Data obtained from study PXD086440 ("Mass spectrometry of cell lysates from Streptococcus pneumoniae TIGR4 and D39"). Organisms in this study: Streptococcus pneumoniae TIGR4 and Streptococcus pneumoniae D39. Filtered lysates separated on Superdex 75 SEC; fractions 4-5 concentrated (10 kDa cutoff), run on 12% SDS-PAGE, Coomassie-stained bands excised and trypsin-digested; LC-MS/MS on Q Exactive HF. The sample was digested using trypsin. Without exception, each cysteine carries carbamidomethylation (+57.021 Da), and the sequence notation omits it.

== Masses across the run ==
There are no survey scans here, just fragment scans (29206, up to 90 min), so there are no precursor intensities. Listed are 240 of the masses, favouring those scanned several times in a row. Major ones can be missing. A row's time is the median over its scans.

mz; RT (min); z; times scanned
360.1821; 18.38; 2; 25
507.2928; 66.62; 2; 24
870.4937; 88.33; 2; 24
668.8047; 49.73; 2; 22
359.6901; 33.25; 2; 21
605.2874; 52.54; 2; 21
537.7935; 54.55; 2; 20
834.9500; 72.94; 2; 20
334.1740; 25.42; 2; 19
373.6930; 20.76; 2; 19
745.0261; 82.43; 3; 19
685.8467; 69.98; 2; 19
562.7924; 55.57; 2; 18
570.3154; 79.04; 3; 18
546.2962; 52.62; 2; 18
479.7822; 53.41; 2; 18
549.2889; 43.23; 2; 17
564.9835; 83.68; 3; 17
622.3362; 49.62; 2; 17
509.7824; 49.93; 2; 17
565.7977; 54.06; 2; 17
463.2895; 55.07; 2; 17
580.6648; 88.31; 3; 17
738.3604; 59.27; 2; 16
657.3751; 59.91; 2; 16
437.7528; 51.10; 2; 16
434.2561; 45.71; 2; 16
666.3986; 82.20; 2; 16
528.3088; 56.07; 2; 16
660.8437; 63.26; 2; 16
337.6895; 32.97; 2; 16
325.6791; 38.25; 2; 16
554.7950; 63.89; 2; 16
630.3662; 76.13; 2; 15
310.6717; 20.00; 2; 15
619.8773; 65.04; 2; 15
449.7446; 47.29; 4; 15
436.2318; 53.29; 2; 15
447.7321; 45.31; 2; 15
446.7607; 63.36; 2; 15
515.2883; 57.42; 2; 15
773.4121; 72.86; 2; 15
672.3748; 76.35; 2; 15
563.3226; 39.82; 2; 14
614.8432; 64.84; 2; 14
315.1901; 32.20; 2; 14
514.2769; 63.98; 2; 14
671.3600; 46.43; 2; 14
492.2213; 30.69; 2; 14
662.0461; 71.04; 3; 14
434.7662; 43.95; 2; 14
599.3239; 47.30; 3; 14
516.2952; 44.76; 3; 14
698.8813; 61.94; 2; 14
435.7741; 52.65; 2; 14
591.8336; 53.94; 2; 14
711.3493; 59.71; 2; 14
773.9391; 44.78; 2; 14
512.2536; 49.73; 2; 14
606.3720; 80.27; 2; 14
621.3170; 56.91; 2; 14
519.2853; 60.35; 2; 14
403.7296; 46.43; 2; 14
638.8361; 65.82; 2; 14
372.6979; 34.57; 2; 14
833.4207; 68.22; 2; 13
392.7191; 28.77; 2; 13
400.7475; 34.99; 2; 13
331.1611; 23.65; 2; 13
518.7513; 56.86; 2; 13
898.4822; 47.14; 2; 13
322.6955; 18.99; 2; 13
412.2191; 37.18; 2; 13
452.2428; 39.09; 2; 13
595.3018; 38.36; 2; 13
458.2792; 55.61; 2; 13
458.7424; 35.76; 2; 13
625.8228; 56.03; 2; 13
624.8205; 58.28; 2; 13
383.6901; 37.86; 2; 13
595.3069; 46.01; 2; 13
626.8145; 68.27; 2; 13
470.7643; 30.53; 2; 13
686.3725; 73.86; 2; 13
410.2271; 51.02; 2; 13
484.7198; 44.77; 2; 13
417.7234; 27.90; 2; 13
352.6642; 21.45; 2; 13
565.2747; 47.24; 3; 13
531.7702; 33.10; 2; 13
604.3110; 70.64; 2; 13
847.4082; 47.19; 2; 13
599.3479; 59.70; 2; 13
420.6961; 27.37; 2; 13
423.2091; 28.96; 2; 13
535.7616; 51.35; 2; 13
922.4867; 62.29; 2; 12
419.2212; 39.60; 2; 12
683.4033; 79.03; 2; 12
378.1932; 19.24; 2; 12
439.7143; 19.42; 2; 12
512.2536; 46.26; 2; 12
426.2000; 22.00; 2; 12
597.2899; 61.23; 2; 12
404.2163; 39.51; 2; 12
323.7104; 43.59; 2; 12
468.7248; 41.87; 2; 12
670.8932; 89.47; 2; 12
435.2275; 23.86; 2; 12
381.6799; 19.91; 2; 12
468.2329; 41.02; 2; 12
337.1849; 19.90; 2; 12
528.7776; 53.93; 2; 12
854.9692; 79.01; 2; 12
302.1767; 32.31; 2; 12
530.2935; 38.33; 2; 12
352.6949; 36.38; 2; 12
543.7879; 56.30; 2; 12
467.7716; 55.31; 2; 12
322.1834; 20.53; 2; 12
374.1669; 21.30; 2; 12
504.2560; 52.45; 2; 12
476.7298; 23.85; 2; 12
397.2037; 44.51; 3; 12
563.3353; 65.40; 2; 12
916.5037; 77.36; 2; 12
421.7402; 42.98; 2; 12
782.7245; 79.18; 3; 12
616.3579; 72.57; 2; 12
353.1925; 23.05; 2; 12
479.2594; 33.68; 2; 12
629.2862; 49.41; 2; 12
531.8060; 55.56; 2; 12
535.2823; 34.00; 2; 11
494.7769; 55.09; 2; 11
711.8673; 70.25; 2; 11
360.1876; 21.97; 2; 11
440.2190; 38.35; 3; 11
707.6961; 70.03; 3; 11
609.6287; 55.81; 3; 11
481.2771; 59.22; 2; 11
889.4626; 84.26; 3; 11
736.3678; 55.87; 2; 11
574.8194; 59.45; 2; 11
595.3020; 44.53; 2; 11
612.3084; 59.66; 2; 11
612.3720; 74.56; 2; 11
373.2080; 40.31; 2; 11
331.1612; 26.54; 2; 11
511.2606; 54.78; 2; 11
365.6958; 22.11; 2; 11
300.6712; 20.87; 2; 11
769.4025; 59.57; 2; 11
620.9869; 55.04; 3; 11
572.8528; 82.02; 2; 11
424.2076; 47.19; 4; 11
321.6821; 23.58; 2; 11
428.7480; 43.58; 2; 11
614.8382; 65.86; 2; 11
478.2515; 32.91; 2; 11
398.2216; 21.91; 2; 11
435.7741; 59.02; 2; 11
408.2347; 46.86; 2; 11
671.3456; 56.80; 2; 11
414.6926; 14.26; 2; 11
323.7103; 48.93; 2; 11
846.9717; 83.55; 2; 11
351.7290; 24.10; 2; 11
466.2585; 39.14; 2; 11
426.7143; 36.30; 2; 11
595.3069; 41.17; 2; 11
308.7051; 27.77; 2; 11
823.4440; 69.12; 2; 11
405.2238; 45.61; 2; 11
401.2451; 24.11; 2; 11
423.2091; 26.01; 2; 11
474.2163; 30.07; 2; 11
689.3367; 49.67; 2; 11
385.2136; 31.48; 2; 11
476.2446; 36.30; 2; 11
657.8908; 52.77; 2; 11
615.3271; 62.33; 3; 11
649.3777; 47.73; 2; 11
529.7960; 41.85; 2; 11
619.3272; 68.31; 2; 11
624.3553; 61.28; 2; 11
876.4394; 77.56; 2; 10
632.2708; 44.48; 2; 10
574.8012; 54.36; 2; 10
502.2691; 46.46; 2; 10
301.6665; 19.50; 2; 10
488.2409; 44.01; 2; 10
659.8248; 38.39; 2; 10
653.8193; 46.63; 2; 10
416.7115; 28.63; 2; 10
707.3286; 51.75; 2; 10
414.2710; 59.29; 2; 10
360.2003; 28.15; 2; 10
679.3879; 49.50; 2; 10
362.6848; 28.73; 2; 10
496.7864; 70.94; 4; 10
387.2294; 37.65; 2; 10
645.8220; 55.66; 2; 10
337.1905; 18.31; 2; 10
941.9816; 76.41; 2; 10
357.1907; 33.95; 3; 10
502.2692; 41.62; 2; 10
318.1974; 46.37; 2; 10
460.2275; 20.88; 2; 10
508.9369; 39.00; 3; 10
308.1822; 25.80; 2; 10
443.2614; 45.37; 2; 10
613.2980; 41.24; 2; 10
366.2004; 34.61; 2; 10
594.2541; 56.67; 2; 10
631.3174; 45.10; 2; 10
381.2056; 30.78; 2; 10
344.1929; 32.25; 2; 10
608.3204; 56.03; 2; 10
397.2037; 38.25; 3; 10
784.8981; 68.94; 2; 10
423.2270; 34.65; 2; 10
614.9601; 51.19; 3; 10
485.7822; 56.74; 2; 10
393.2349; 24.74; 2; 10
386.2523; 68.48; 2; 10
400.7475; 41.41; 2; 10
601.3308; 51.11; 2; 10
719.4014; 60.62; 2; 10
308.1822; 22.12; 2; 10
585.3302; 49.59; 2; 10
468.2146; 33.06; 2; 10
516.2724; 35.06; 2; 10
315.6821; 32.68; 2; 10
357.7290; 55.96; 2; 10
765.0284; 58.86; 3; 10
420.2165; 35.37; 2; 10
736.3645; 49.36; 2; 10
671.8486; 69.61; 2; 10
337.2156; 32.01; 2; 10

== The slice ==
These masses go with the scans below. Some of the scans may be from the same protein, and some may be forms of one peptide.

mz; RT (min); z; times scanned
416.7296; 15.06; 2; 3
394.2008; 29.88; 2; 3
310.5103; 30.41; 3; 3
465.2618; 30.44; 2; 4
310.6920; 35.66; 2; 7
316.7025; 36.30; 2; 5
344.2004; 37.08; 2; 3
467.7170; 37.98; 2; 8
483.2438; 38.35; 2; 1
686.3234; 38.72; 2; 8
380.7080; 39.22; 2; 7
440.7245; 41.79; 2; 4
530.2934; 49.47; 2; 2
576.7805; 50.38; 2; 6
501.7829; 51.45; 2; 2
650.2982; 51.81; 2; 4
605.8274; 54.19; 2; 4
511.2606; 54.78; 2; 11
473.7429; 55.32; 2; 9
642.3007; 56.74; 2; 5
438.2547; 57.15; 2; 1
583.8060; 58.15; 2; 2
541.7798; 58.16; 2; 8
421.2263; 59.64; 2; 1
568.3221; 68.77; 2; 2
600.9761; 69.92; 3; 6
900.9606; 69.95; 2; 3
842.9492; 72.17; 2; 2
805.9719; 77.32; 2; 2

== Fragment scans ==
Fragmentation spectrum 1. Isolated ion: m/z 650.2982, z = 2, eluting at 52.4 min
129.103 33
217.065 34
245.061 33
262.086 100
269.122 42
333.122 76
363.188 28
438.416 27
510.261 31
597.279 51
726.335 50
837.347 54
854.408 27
Shortlist:
- M[Oxidation]NAIQESFTDK	0.99
Peak assignments: 129.103 y1-18; 245.061 b2-17; 262.086 b2; 333.122 b3; 363.188 y3; 510.261 y4; 597.279 y5; 726.335 y6; 837.347 y7-17

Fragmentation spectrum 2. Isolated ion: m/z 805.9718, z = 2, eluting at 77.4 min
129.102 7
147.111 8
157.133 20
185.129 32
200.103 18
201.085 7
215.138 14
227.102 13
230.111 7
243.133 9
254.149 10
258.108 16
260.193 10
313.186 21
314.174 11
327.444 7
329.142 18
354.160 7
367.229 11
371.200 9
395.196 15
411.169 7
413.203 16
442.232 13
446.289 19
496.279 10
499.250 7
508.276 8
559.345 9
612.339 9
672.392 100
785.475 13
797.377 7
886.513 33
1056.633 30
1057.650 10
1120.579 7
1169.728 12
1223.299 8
Shortlist:
- IAQELGITIPESVLK	0.65
- LAQELGITIPESVLK	0.35
The sequence fits with Ile and with Leu.
Peak assignments (best match): 129.102 y1-18; 147.111 y1; 157.133 a2; 185.129 b2; 200.103 int AQ; 215.138 int IT; 227.102 int PE; 230.111 int QE-28; 243.133 int EL; 258.108 int QE; 260.193 y2; 313.186 b3; 329.142 int AQE; 413.203 int PESV; 442.232 b4; 446.289 y4; 612.339 b6; 672.392 y6; 785.475 y7; 886.513 y8; 1056.633 y10; 1169.728 y11

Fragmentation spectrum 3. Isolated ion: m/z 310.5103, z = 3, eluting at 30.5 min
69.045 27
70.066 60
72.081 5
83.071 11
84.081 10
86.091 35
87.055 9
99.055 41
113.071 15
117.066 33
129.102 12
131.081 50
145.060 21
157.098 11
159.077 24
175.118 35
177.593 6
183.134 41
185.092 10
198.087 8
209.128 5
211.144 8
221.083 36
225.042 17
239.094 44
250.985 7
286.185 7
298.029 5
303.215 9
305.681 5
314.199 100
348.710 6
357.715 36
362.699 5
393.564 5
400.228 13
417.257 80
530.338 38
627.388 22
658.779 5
Shortlist:
- GSASPINKR	0.99
Peak assignments: 70.066 imm(P); 84.081 imm(K-17); 87.055 imm(N); 117.066 a2; 131.081 int SA-28; 145.060 b2; 157.098 int SP-28; 159.077 int SA; 175.118 y1; 185.092 int SP; 198.087 b3-18; 209.128 y3^2+; 211.144 int PI; 286.185 y2-17; 303.215 y2; 314.199 y5^2+; 348.710 y6-18^2+; 357.715 y6^2+; 400.228 y3-17; 417.257 y3; 530.338 y4; 627.388 y5

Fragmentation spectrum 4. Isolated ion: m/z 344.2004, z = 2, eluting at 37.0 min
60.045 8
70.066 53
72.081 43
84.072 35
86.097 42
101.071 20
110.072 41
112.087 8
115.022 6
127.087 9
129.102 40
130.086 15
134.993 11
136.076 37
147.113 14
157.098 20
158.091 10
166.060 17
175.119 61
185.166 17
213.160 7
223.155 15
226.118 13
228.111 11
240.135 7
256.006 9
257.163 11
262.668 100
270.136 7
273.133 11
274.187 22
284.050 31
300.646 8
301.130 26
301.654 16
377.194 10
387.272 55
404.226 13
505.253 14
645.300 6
Shortlist: unassigned

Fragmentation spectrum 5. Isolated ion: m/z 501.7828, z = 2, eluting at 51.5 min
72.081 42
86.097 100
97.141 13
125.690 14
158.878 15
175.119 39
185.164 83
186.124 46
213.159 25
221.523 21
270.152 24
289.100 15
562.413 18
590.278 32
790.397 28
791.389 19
Shortlist:
- IVSISVNDR	0.90
Peak assignments: 72.081 imm(V); 86.097 imm(L/I); 175.119 y1; 185.164 a2; 213.159 b2; 590.278 y5; 790.397 y7

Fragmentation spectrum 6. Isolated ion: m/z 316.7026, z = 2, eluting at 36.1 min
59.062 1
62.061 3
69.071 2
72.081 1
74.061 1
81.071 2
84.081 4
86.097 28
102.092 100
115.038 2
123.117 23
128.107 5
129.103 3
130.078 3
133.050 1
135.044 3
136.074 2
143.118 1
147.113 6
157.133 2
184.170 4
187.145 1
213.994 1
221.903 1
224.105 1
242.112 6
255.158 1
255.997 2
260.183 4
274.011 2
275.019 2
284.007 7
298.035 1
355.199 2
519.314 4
Shortlist: unidentified

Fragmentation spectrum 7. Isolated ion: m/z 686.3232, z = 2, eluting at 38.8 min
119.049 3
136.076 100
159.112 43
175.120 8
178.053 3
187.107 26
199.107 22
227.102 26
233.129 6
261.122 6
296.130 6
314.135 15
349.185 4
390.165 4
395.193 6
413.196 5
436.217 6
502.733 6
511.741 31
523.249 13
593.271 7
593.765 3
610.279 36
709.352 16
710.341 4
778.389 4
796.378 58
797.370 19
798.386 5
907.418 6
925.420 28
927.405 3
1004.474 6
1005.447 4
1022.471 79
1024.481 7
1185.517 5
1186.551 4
Shortlist:
- SVYPESVSSSSSR	0.99
Peak assignments: 136.076 imm(Y); 159.112 a2; 175.120 y1; 187.107 b2; 199.107 int PE-28; 227.102 int PE; 233.129 int YP-28; 261.122 int YP; 314.135 int PES; 349.185 y3; 390.165 int YPE; 436.217 y4; 502.733 y10-18^2+; 511.741 y10^2+; 523.249 y5; 593.271 y11^2+; 610.279 y6; 709.352 y7; 796.378 y8; 907.418 y9-18; 925.420 y9; 1004.474 y10-18; 1005.447 b10-18; 1022.471 y10; 1185.517 y11

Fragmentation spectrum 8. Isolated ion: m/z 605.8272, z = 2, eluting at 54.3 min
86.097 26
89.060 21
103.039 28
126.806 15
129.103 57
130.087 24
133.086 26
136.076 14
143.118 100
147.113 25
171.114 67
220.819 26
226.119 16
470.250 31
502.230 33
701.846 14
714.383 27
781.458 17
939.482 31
Shortlist:
- GITPQEFYKK	0.90
Peak assignments: 86.097 imm(L/I); 129.103 y1-18; 130.087 y1-17; 136.076 imm(Y); 143.118 a2; 147.113 y1; 171.114 b2; 226.119 int PQ; 470.250 y7^2+; 502.230 int PQEF; 714.383 y5

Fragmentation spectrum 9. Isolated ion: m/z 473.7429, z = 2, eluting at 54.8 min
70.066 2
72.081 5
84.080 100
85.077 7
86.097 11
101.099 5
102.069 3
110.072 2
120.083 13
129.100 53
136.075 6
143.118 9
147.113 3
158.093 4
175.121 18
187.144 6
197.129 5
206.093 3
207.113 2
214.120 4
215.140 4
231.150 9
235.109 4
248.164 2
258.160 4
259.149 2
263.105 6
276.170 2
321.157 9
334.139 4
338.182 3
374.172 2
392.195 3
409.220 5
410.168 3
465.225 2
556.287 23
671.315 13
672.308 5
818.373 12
Shortlist:
- KFDFAYR	0.99
Peak assignments: 84.080 imm(K-17); 120.083 imm(F); 136.075 imm(Y); 158.093 y1-17; 175.121 y1; 258.160 b2-18; 259.149 b2-17; 276.170 b2; 321.157 y2-17; 334.139 int DFA; 338.182 y2; 374.172 b3-17; 392.195 y3-17; 409.220 y3; 410.168 int FDF; 465.225 p-17^2+; 556.287 y4; 671.315 y5; 818.373 y6

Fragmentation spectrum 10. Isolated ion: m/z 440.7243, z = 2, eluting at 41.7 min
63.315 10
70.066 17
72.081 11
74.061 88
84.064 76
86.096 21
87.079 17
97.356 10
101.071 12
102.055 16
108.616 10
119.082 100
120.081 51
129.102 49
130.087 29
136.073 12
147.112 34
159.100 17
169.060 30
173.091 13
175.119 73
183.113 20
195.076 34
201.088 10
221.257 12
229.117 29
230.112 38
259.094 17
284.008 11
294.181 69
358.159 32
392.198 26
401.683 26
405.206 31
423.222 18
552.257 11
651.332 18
Shortlist:
- TQVEEFK	0.99
Peak assignments: 72.081 imm(V); 74.061 a1; 101.071 imm(Q); 102.055 imm(E); 120.081 imm(F); 129.102 y1-18; 130.087 y1-17; 147.112 y1; 230.112 b2; 294.181 y2; 358.159 int VEE; 423.222 y3; 651.332 y5

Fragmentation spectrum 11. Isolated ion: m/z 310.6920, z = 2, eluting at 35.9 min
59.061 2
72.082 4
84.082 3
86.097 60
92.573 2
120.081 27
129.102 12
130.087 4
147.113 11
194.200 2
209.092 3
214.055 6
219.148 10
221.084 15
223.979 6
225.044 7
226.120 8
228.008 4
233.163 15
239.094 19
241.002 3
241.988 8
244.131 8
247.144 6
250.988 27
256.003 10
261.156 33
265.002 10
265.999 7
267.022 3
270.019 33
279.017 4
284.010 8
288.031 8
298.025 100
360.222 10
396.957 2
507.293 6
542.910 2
Shortlist: no peptide assigned

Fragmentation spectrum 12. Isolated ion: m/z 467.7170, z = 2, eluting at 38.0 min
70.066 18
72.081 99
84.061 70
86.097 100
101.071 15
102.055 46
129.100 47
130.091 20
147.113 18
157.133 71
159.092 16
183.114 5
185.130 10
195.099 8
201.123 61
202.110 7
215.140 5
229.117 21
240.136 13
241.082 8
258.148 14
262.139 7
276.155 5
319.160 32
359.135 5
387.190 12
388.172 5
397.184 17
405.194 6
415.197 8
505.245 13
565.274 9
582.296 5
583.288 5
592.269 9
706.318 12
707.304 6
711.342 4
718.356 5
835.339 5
Shortlist:
- VENSWGDK	0.99
Peak assignments: 72.081 imm(V); 102.055 imm(E); 147.113 y1; 159.092 imm(W); 201.123 a2; 229.117 b2; 262.139 y2; 319.160 y3; 359.135 int WGD; 505.245 y4; 592.269 y5; 706.318 y6

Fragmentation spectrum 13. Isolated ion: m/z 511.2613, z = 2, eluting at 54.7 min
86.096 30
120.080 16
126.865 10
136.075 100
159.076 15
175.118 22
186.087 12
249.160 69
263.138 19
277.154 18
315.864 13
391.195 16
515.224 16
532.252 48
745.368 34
Shortlist:
- YINVPMER	0.99
Peak assignments: 86.096 imm(L/I); 136.075 imm(Y); 175.118 y1; 249.160 a2; 277.154 b2; 391.195 b3; 515.224 y4-17; 532.252 y4; 745.368 y6

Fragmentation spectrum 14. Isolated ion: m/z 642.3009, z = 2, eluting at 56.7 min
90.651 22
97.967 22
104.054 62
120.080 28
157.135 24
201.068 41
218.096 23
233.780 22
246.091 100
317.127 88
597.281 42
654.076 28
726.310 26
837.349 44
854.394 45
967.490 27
Relative to scan 1, this peptide measures about 15.99 Da lighter. The peaks in common include that scan's y5. Moved by the same mass: that scan's b2 to 246.091, b3 to 317.127.
Shortlist:
- MNAIQESFTDK	0.90
Peak assignments: 104.054 imm(M); 120.080 imm(F); 218.096 a2; 246.091 b2; 317.127 b3; 597.281 y5; 837.349 y7-17; 854.394 y7; 967.490 y8

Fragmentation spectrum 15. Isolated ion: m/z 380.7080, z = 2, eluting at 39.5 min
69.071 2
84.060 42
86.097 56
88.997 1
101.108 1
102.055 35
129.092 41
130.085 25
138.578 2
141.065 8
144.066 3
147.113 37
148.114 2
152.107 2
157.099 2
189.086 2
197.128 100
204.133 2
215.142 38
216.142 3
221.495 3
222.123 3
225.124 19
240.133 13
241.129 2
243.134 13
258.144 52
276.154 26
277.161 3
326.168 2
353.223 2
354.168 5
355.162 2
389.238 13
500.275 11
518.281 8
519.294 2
Shortlist: no confident match

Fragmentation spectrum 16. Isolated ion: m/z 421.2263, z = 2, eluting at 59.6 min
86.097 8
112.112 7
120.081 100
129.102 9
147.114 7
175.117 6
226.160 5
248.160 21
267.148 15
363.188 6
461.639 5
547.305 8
Shortlist:
- FFALDTK	0.85
- something unlisted	0.15
Peak assignments: 86.097 imm(L/I); 120.081 imm(F); 129.102 y1-18; 147.114 y1; 248.160 y2; 267.148 a2; 363.188 y3; 547.305 y5

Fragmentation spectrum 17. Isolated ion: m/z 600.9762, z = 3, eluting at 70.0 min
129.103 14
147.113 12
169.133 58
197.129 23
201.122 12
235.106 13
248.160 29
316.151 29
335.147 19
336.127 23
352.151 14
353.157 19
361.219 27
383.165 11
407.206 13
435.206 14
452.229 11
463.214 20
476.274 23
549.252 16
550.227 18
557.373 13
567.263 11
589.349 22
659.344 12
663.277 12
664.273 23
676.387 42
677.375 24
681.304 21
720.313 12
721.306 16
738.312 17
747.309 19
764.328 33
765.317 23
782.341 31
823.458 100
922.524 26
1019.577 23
Shortlist:
- QSHVDNTPVFSLDLTK	0.99
Peak assignments: 129.103 y1-18; 147.113 y1; 169.133 int PV-28; 197.129 int PV; 201.122 int SL; 235.106 int FS; 248.160 y2; 316.151 int SLD; 335.147 b3-18; 336.127 b3-17; 353.157 b3; 383.165 b7-17^2+; 435.206 b4-17; 452.229 b4; 476.274 y4; 550.227 b5-17; 589.349 y5; 659.344 int PVFSLD; 663.277 b6-18; 664.273 b6-17; 676.387 y6; 681.304 b6; 764.328 b7-18; 765.317 b7-17; 782.341 b7; 823.458 y7; 922.524 y8; 1019.577 y9

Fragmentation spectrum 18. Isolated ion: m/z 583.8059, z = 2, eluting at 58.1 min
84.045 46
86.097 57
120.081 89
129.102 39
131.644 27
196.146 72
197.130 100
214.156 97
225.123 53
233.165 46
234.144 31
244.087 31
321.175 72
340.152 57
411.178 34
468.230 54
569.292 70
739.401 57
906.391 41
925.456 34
Shortlist:
- QLDAGLTFSSK	0.99
Peak assignments: 84.045 imm(Q-17); 86.097 imm(L/I); 120.081 imm(F); 129.102 y1-18; 214.156 a2; 225.123 b2-17; 234.144 y2; 321.175 y3; 340.152 b3-17; 569.292 y5; 739.401 y7; 925.456 y9

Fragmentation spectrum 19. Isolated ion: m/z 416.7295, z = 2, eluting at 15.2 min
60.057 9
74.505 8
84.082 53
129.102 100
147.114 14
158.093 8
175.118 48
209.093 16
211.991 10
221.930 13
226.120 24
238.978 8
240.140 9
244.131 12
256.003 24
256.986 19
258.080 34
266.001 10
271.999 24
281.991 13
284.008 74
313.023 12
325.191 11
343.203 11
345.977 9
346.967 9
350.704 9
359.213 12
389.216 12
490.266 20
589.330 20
Shortlist:
- DKVTNQK	0.99
Peak assignments: 84.082 imm(K-17); 129.102 y1-18; 147.114 y1; 226.120 b2-18; 244.131 b2; 325.191 b3-18; 343.203 b3; 350.704 y6-17^2+; 359.213 y6^2+; 389.216 y3; 490.266 y4; 589.330 y5

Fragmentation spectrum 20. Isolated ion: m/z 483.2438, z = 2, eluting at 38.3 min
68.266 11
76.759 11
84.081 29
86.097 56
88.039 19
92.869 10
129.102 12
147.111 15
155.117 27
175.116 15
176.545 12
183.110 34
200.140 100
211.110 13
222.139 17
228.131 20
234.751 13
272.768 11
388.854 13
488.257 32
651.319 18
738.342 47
Shortlist:
- NLSYGQQR	0.99
Peak assignments: 86.097 imm(L/I); 175.116 y1; 200.140 a2; 211.110 b2-17; 228.131 b2; 488.257 y4; 651.319 y5; 738.342 y6

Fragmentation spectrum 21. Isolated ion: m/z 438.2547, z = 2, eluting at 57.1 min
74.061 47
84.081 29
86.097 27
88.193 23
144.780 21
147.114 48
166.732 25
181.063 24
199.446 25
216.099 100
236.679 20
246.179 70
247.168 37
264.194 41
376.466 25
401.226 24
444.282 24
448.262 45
Shortlist:
- TNLVAMVK	0.98
Peak assignments: 74.061 a1; 84.081 imm(K-17); 86.097 imm(L/I); 147.114 y1; 216.099 b2; 246.179 y2; 448.262 y4

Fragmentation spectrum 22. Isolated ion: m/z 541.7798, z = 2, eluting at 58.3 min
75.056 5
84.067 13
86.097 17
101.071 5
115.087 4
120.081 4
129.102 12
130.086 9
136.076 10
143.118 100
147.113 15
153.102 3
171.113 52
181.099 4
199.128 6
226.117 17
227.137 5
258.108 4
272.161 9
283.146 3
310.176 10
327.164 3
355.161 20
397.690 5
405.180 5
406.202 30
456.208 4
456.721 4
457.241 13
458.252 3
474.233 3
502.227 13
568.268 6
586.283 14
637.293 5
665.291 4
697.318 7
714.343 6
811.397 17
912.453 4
Relative to scan 8, this peptide measures about 128.09 Da lighter. Recurring here: that scan's b2 and y1. Shifted by that mass, divided by the ion's charge: scan 8's y5 to 586.283 (y4 here), y7^2+ to 406.202 (y6^2+ here).
Shortlist:
- GITPQEFYK	0.99
Peak assignments: 86.097 imm(L/I); 101.071 imm(Q); 120.081 imm(F); 129.102 y1-18; 130.086 y1-17; 136.076 imm(Y); 143.118 a2; 147.113 y1; 153.102 b2-18; 171.113 b2; 226.117 int PQ; 258.108 int QE; 272.161 b3; 310.176 y2; 327.164 int TPQ; 355.161 int PQE; 397.690 y6-17^2+; 406.202 y6^2+; 456.208 int TPQE; 456.721 y7^2+; 457.241 y3; 502.227 int PQEF; 568.268 y4-18; 586.283 y4; 665.291 int PQEFY; 697.318 y5-17; 714.343 y5; 811.397 y6; 912.453 y7

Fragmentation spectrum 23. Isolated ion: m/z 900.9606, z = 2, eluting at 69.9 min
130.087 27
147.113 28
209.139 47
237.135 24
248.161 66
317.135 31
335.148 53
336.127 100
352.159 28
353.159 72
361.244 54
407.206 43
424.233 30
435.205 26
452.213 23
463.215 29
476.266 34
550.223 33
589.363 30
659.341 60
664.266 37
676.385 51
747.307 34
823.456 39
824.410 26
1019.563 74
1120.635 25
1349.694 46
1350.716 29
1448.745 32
Same neutral mass as scan 17, in a different charge state and at about the same time. Recurring here: scan 17's b3, y1, y2, y4, y5, y6, y7 and y9.
Shortlist:
- QSHVDNTPVFSLDLTK	0.99
Peak assignments: 130.087 y1-17; 147.113 y1; 209.139 int HV-28; 237.135 int HV; 248.161 y2; 335.148 b3-18; 336.127 b3-17; 352.159 int HVD; 353.159 b3; 361.244 y3; 435.205 b4-17; 463.215 int FSLD; 476.266 y4; 550.223 b5-17; 589.363 y5; 659.341 int PVFSLD; 664.266 b6-17; 676.385 y6; 823.456 y7; 1019.563 y9; 1120.635 y10; 1349.694 y12; 1448.745 y13

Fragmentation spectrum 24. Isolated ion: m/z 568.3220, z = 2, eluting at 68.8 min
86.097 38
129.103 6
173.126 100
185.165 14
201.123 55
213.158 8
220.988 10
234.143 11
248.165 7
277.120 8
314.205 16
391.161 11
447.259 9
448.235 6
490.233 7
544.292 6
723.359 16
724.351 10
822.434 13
Shortlist:
- SLLVFENVSK	0.99
Peak assignments: 86.097 imm(L/I); 129.103 y1-18; 173.126 a2; 185.165 int LV-28; 201.123 b2; 213.158 int LV; 234.143 y2; 314.205 b3; 391.161 int FEN; 447.259 y4; 723.359 y6; 822.434 y7

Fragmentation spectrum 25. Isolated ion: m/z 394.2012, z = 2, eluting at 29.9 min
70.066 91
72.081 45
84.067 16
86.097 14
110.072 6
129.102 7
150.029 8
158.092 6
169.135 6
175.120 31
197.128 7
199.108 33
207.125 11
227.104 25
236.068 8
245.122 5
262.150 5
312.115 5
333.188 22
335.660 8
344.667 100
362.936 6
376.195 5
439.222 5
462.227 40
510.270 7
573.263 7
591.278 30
Shortlist:
- VPEEASR	0.99
Peak assignments: 70.066 imm(P); 72.081 imm(V); 158.092 y1-17; 169.135 a2; 175.120 y1; 197.128 b2; 199.108 int PE-28; 227.104 int PE; 245.122 y2-17; 262.150 y2; 333.188 y3; 335.660 y6-18^2+; 344.667 y6^2+; 462.227 y4; 573.263 y5-18; 591.278 y5

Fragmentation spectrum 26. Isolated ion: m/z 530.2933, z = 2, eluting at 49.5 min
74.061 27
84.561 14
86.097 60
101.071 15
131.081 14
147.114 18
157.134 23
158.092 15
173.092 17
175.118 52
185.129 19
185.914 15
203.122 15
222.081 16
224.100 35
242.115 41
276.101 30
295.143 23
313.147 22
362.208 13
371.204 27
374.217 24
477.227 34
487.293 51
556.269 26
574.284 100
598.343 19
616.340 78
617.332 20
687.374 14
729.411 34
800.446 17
Shortlist:
- GTTAIELAQR	0.99
Peak assignments: 74.061 imm(T); 86.097 imm(L/I); 101.071 imm(Q); 131.081 a2; 157.134 int AI-28; 158.092 y1-17; 173.092 int TA; 175.118 y1; 185.129 int AI; 242.115 b3-18; 313.147 b4-18; 374.217 y3; 487.293 y4; 616.340 y5; 729.411 y6; 800.446 y7

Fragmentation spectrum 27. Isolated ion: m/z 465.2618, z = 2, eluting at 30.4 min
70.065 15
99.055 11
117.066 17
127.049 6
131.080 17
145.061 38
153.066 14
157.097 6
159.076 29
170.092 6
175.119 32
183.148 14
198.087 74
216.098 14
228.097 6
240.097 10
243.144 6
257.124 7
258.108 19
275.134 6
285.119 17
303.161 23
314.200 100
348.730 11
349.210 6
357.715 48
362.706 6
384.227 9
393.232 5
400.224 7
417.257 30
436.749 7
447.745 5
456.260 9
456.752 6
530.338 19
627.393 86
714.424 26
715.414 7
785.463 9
The same neutral mass as scan 3, in a different charge state and at about the same time. Recurring here: scan 3's b2, y1, y3, y4, y5, y5^2+ and y6^2+.
Shortlist:
- GSASPINKR	0.99
Peak assignments: 70.065 imm(P); 117.066 a2; 127.049 b2-18; 131.080 int SA-28; 145.061 b2; 159.076 int SA; 175.119 y1; 198.087 b3-18; 216.098 b3; 243.144 int NK; 285.119 b4-18; 314.200 y5^2+; 357.715 y6^2+; 384.227 y7-18^2+; 393.232 y7^2+; 417.257 y3; 436.749 y8^2+; 456.260 p-18^2+; 456.752 p-17^2+; 530.338 y4; 627.393 y5; 714.424 y6; 785.463 y7

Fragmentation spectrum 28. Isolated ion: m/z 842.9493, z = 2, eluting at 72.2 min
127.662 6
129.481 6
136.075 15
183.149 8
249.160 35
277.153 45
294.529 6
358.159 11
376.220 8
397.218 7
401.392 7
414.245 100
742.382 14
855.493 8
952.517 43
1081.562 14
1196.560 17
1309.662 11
Shortlist:
- LYVLDEPIGGVDPAAR	0.90
Peak assignments: 136.075 imm(Y); 249.160 a2; 277.153 b2; 358.159 int LDE; 376.220 b3; 397.218 y4-17; 414.245 y4; 742.382 y8; 952.517 y10; 1081.562 y11; 1309.662 y13

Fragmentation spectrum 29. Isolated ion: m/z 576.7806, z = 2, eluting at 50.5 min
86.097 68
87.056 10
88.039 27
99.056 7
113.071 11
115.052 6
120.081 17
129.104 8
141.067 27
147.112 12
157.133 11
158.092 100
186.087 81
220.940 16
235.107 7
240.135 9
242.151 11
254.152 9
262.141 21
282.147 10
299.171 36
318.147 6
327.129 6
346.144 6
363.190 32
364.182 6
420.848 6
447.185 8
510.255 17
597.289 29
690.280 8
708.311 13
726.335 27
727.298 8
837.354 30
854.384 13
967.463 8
Compared with scan 14, this peptide measures about 131.04 Da lighter. Shared peaks include scan 14's y5 and y7. Shifted by that mass: scan 14's b3 to 186.087 (b2 here).
Shortlist:
- NAIQESFTDK	0.99
Peak assignments: 86.097 imm(L/I); 87.056 a1; 88.039 imm(D); 120.081 imm(F); 129.104 y1-18; 147.112 y1; 158.092 a2; 186.087 b2; 235.107 int SF; 242.151 int IQ; 262.141 y2; 282.147 b3-17; 299.171 b3; 363.190 y3; 510.255 y4; 597.289 y5; 708.311 y6-18; 726.335 y6; 837.354 y7-17; 854.384 y7; 967.463 y8

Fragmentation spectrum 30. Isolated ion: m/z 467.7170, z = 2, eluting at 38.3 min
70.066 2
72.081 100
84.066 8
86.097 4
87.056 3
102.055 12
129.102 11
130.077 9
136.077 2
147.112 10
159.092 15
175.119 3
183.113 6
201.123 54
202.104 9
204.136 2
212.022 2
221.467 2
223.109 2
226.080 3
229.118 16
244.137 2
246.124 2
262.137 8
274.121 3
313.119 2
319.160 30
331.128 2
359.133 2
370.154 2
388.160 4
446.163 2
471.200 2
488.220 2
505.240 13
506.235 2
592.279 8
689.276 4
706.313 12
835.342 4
Same precursor as scan 12 and at about the same time. Recurring here: scan 12's b2, y1, y2, y3, y4, y5 and y6.
Shortlist:
- VENSWGDK	0.99
Peak assignments: 72.081 imm(V); 87.056 imm(N); 102.055 imm(E); 129.102 y1-18; 147.112 y1; 159.092 imm(W); 201.123 a2; 229.118 b2; 262.137 y2; 319.160 y3; 359.133 int WGD; 388.160 int NSW; 446.163 int SWGD; 488.220 y4-17; 505.240 y4; 592.279 y5; 689.276 y6-17; 706.313 y6; 835.342 y7

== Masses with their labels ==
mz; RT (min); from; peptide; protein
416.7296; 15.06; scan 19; DKVTNQK; pepC
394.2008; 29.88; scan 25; VPEEASR; cpsC
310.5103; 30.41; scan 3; GSASPINKR; rplV
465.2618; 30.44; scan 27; GSASPINKR; rplV
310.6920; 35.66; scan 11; unknown; -
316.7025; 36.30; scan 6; unknown; -
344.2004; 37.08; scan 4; unknown; -
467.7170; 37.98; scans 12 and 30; VENSWGDK; pepC
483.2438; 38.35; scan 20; NLSYGQQR; livG
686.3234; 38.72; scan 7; SVYPESVSSSSSR; pepC
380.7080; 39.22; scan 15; unknown; -
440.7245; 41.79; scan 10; TQVEEFK; ABC transporter substrate-binding protein (A0A0H2UPV6)
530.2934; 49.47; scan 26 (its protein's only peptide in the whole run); GTTAIELAQR; Methyltransferase domain-containing protein (A0A0H2ZRM9) (rests on one peptide)
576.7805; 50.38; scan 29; NAIQESFTDK; pepC
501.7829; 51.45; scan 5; IVSISVNDR; cpsC
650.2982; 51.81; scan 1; M[Oxidation]NAIQESFTDK; pepC
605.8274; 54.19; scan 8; GITPQEFYKK; pepC
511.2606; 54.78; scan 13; YINVPMER; pepC
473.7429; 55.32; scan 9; KFDFAYR; pepC
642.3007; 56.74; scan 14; MNAIQESFTDK; pepC
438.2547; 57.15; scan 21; TNLVAMVK; SP_0034 (or a close relative)
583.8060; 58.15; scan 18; QLDAGLTFSSK; SP_0034 (or a close relative)
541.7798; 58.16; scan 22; GITPQEFYK; pepC
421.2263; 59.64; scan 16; FFALDTK; SP_0034 (or a close relative)
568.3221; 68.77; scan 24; SLLVFENVSK; a variant or close relative of ABC transporter, ATP-binding protein (A0A0H2ZN68)
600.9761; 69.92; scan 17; QSHVDNTPVFSLDLTK; pepC
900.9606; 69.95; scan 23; QSHVDNTPVFSLDLTK; pepC
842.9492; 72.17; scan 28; LYVLDEPIGGVDPAAR; ABC transporter, ATP-binding protein (A0A0H2ZN68)
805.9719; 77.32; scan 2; IAQELGITIPESVLK (I or L uncertain); ABC transporter substrate-binding protein (A0A0H2UPV6)

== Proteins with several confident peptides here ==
- Scans 1, 7, 8, 9, 12, 13, 14, 17, 19, 22, 23, 29 and 30: 10 peptides of Aminopeptidase (pepC, A0A0H2ZR44). These scans cover residues 1-11, 42-64, 157-169, 224-230, 241-250, 292-299 and 383-390 of its 444 residues.
- Scans 2 and 10: 2 peptides of ABC transporter substrate-binding protein (SP_1069, A0A0H2UPV6). These scans cover residues 197-203 and 323-337 of its 344 residues.
- Scans 5 and 25: 2 peptides of Capsular polysaccharide biosynthesis protein CpsC (cpsC, Q97SJ6). These scans cover residues 122-137 of its 230 residues.
- Scans 16, 18 and 21: 3 peptides of UPF0324 membrane protein SP_0034 (SP_0034, Q97TA9). These scans cover residues 53-63, 110-116 and 299-306 of its 336 residues. Each could also come from a close relative.
- Scans 24 and 28: 2 peptides of ABC transporter, ATP-binding protein (SPD_1525, A0A0H2ZN68) or of its close relatives.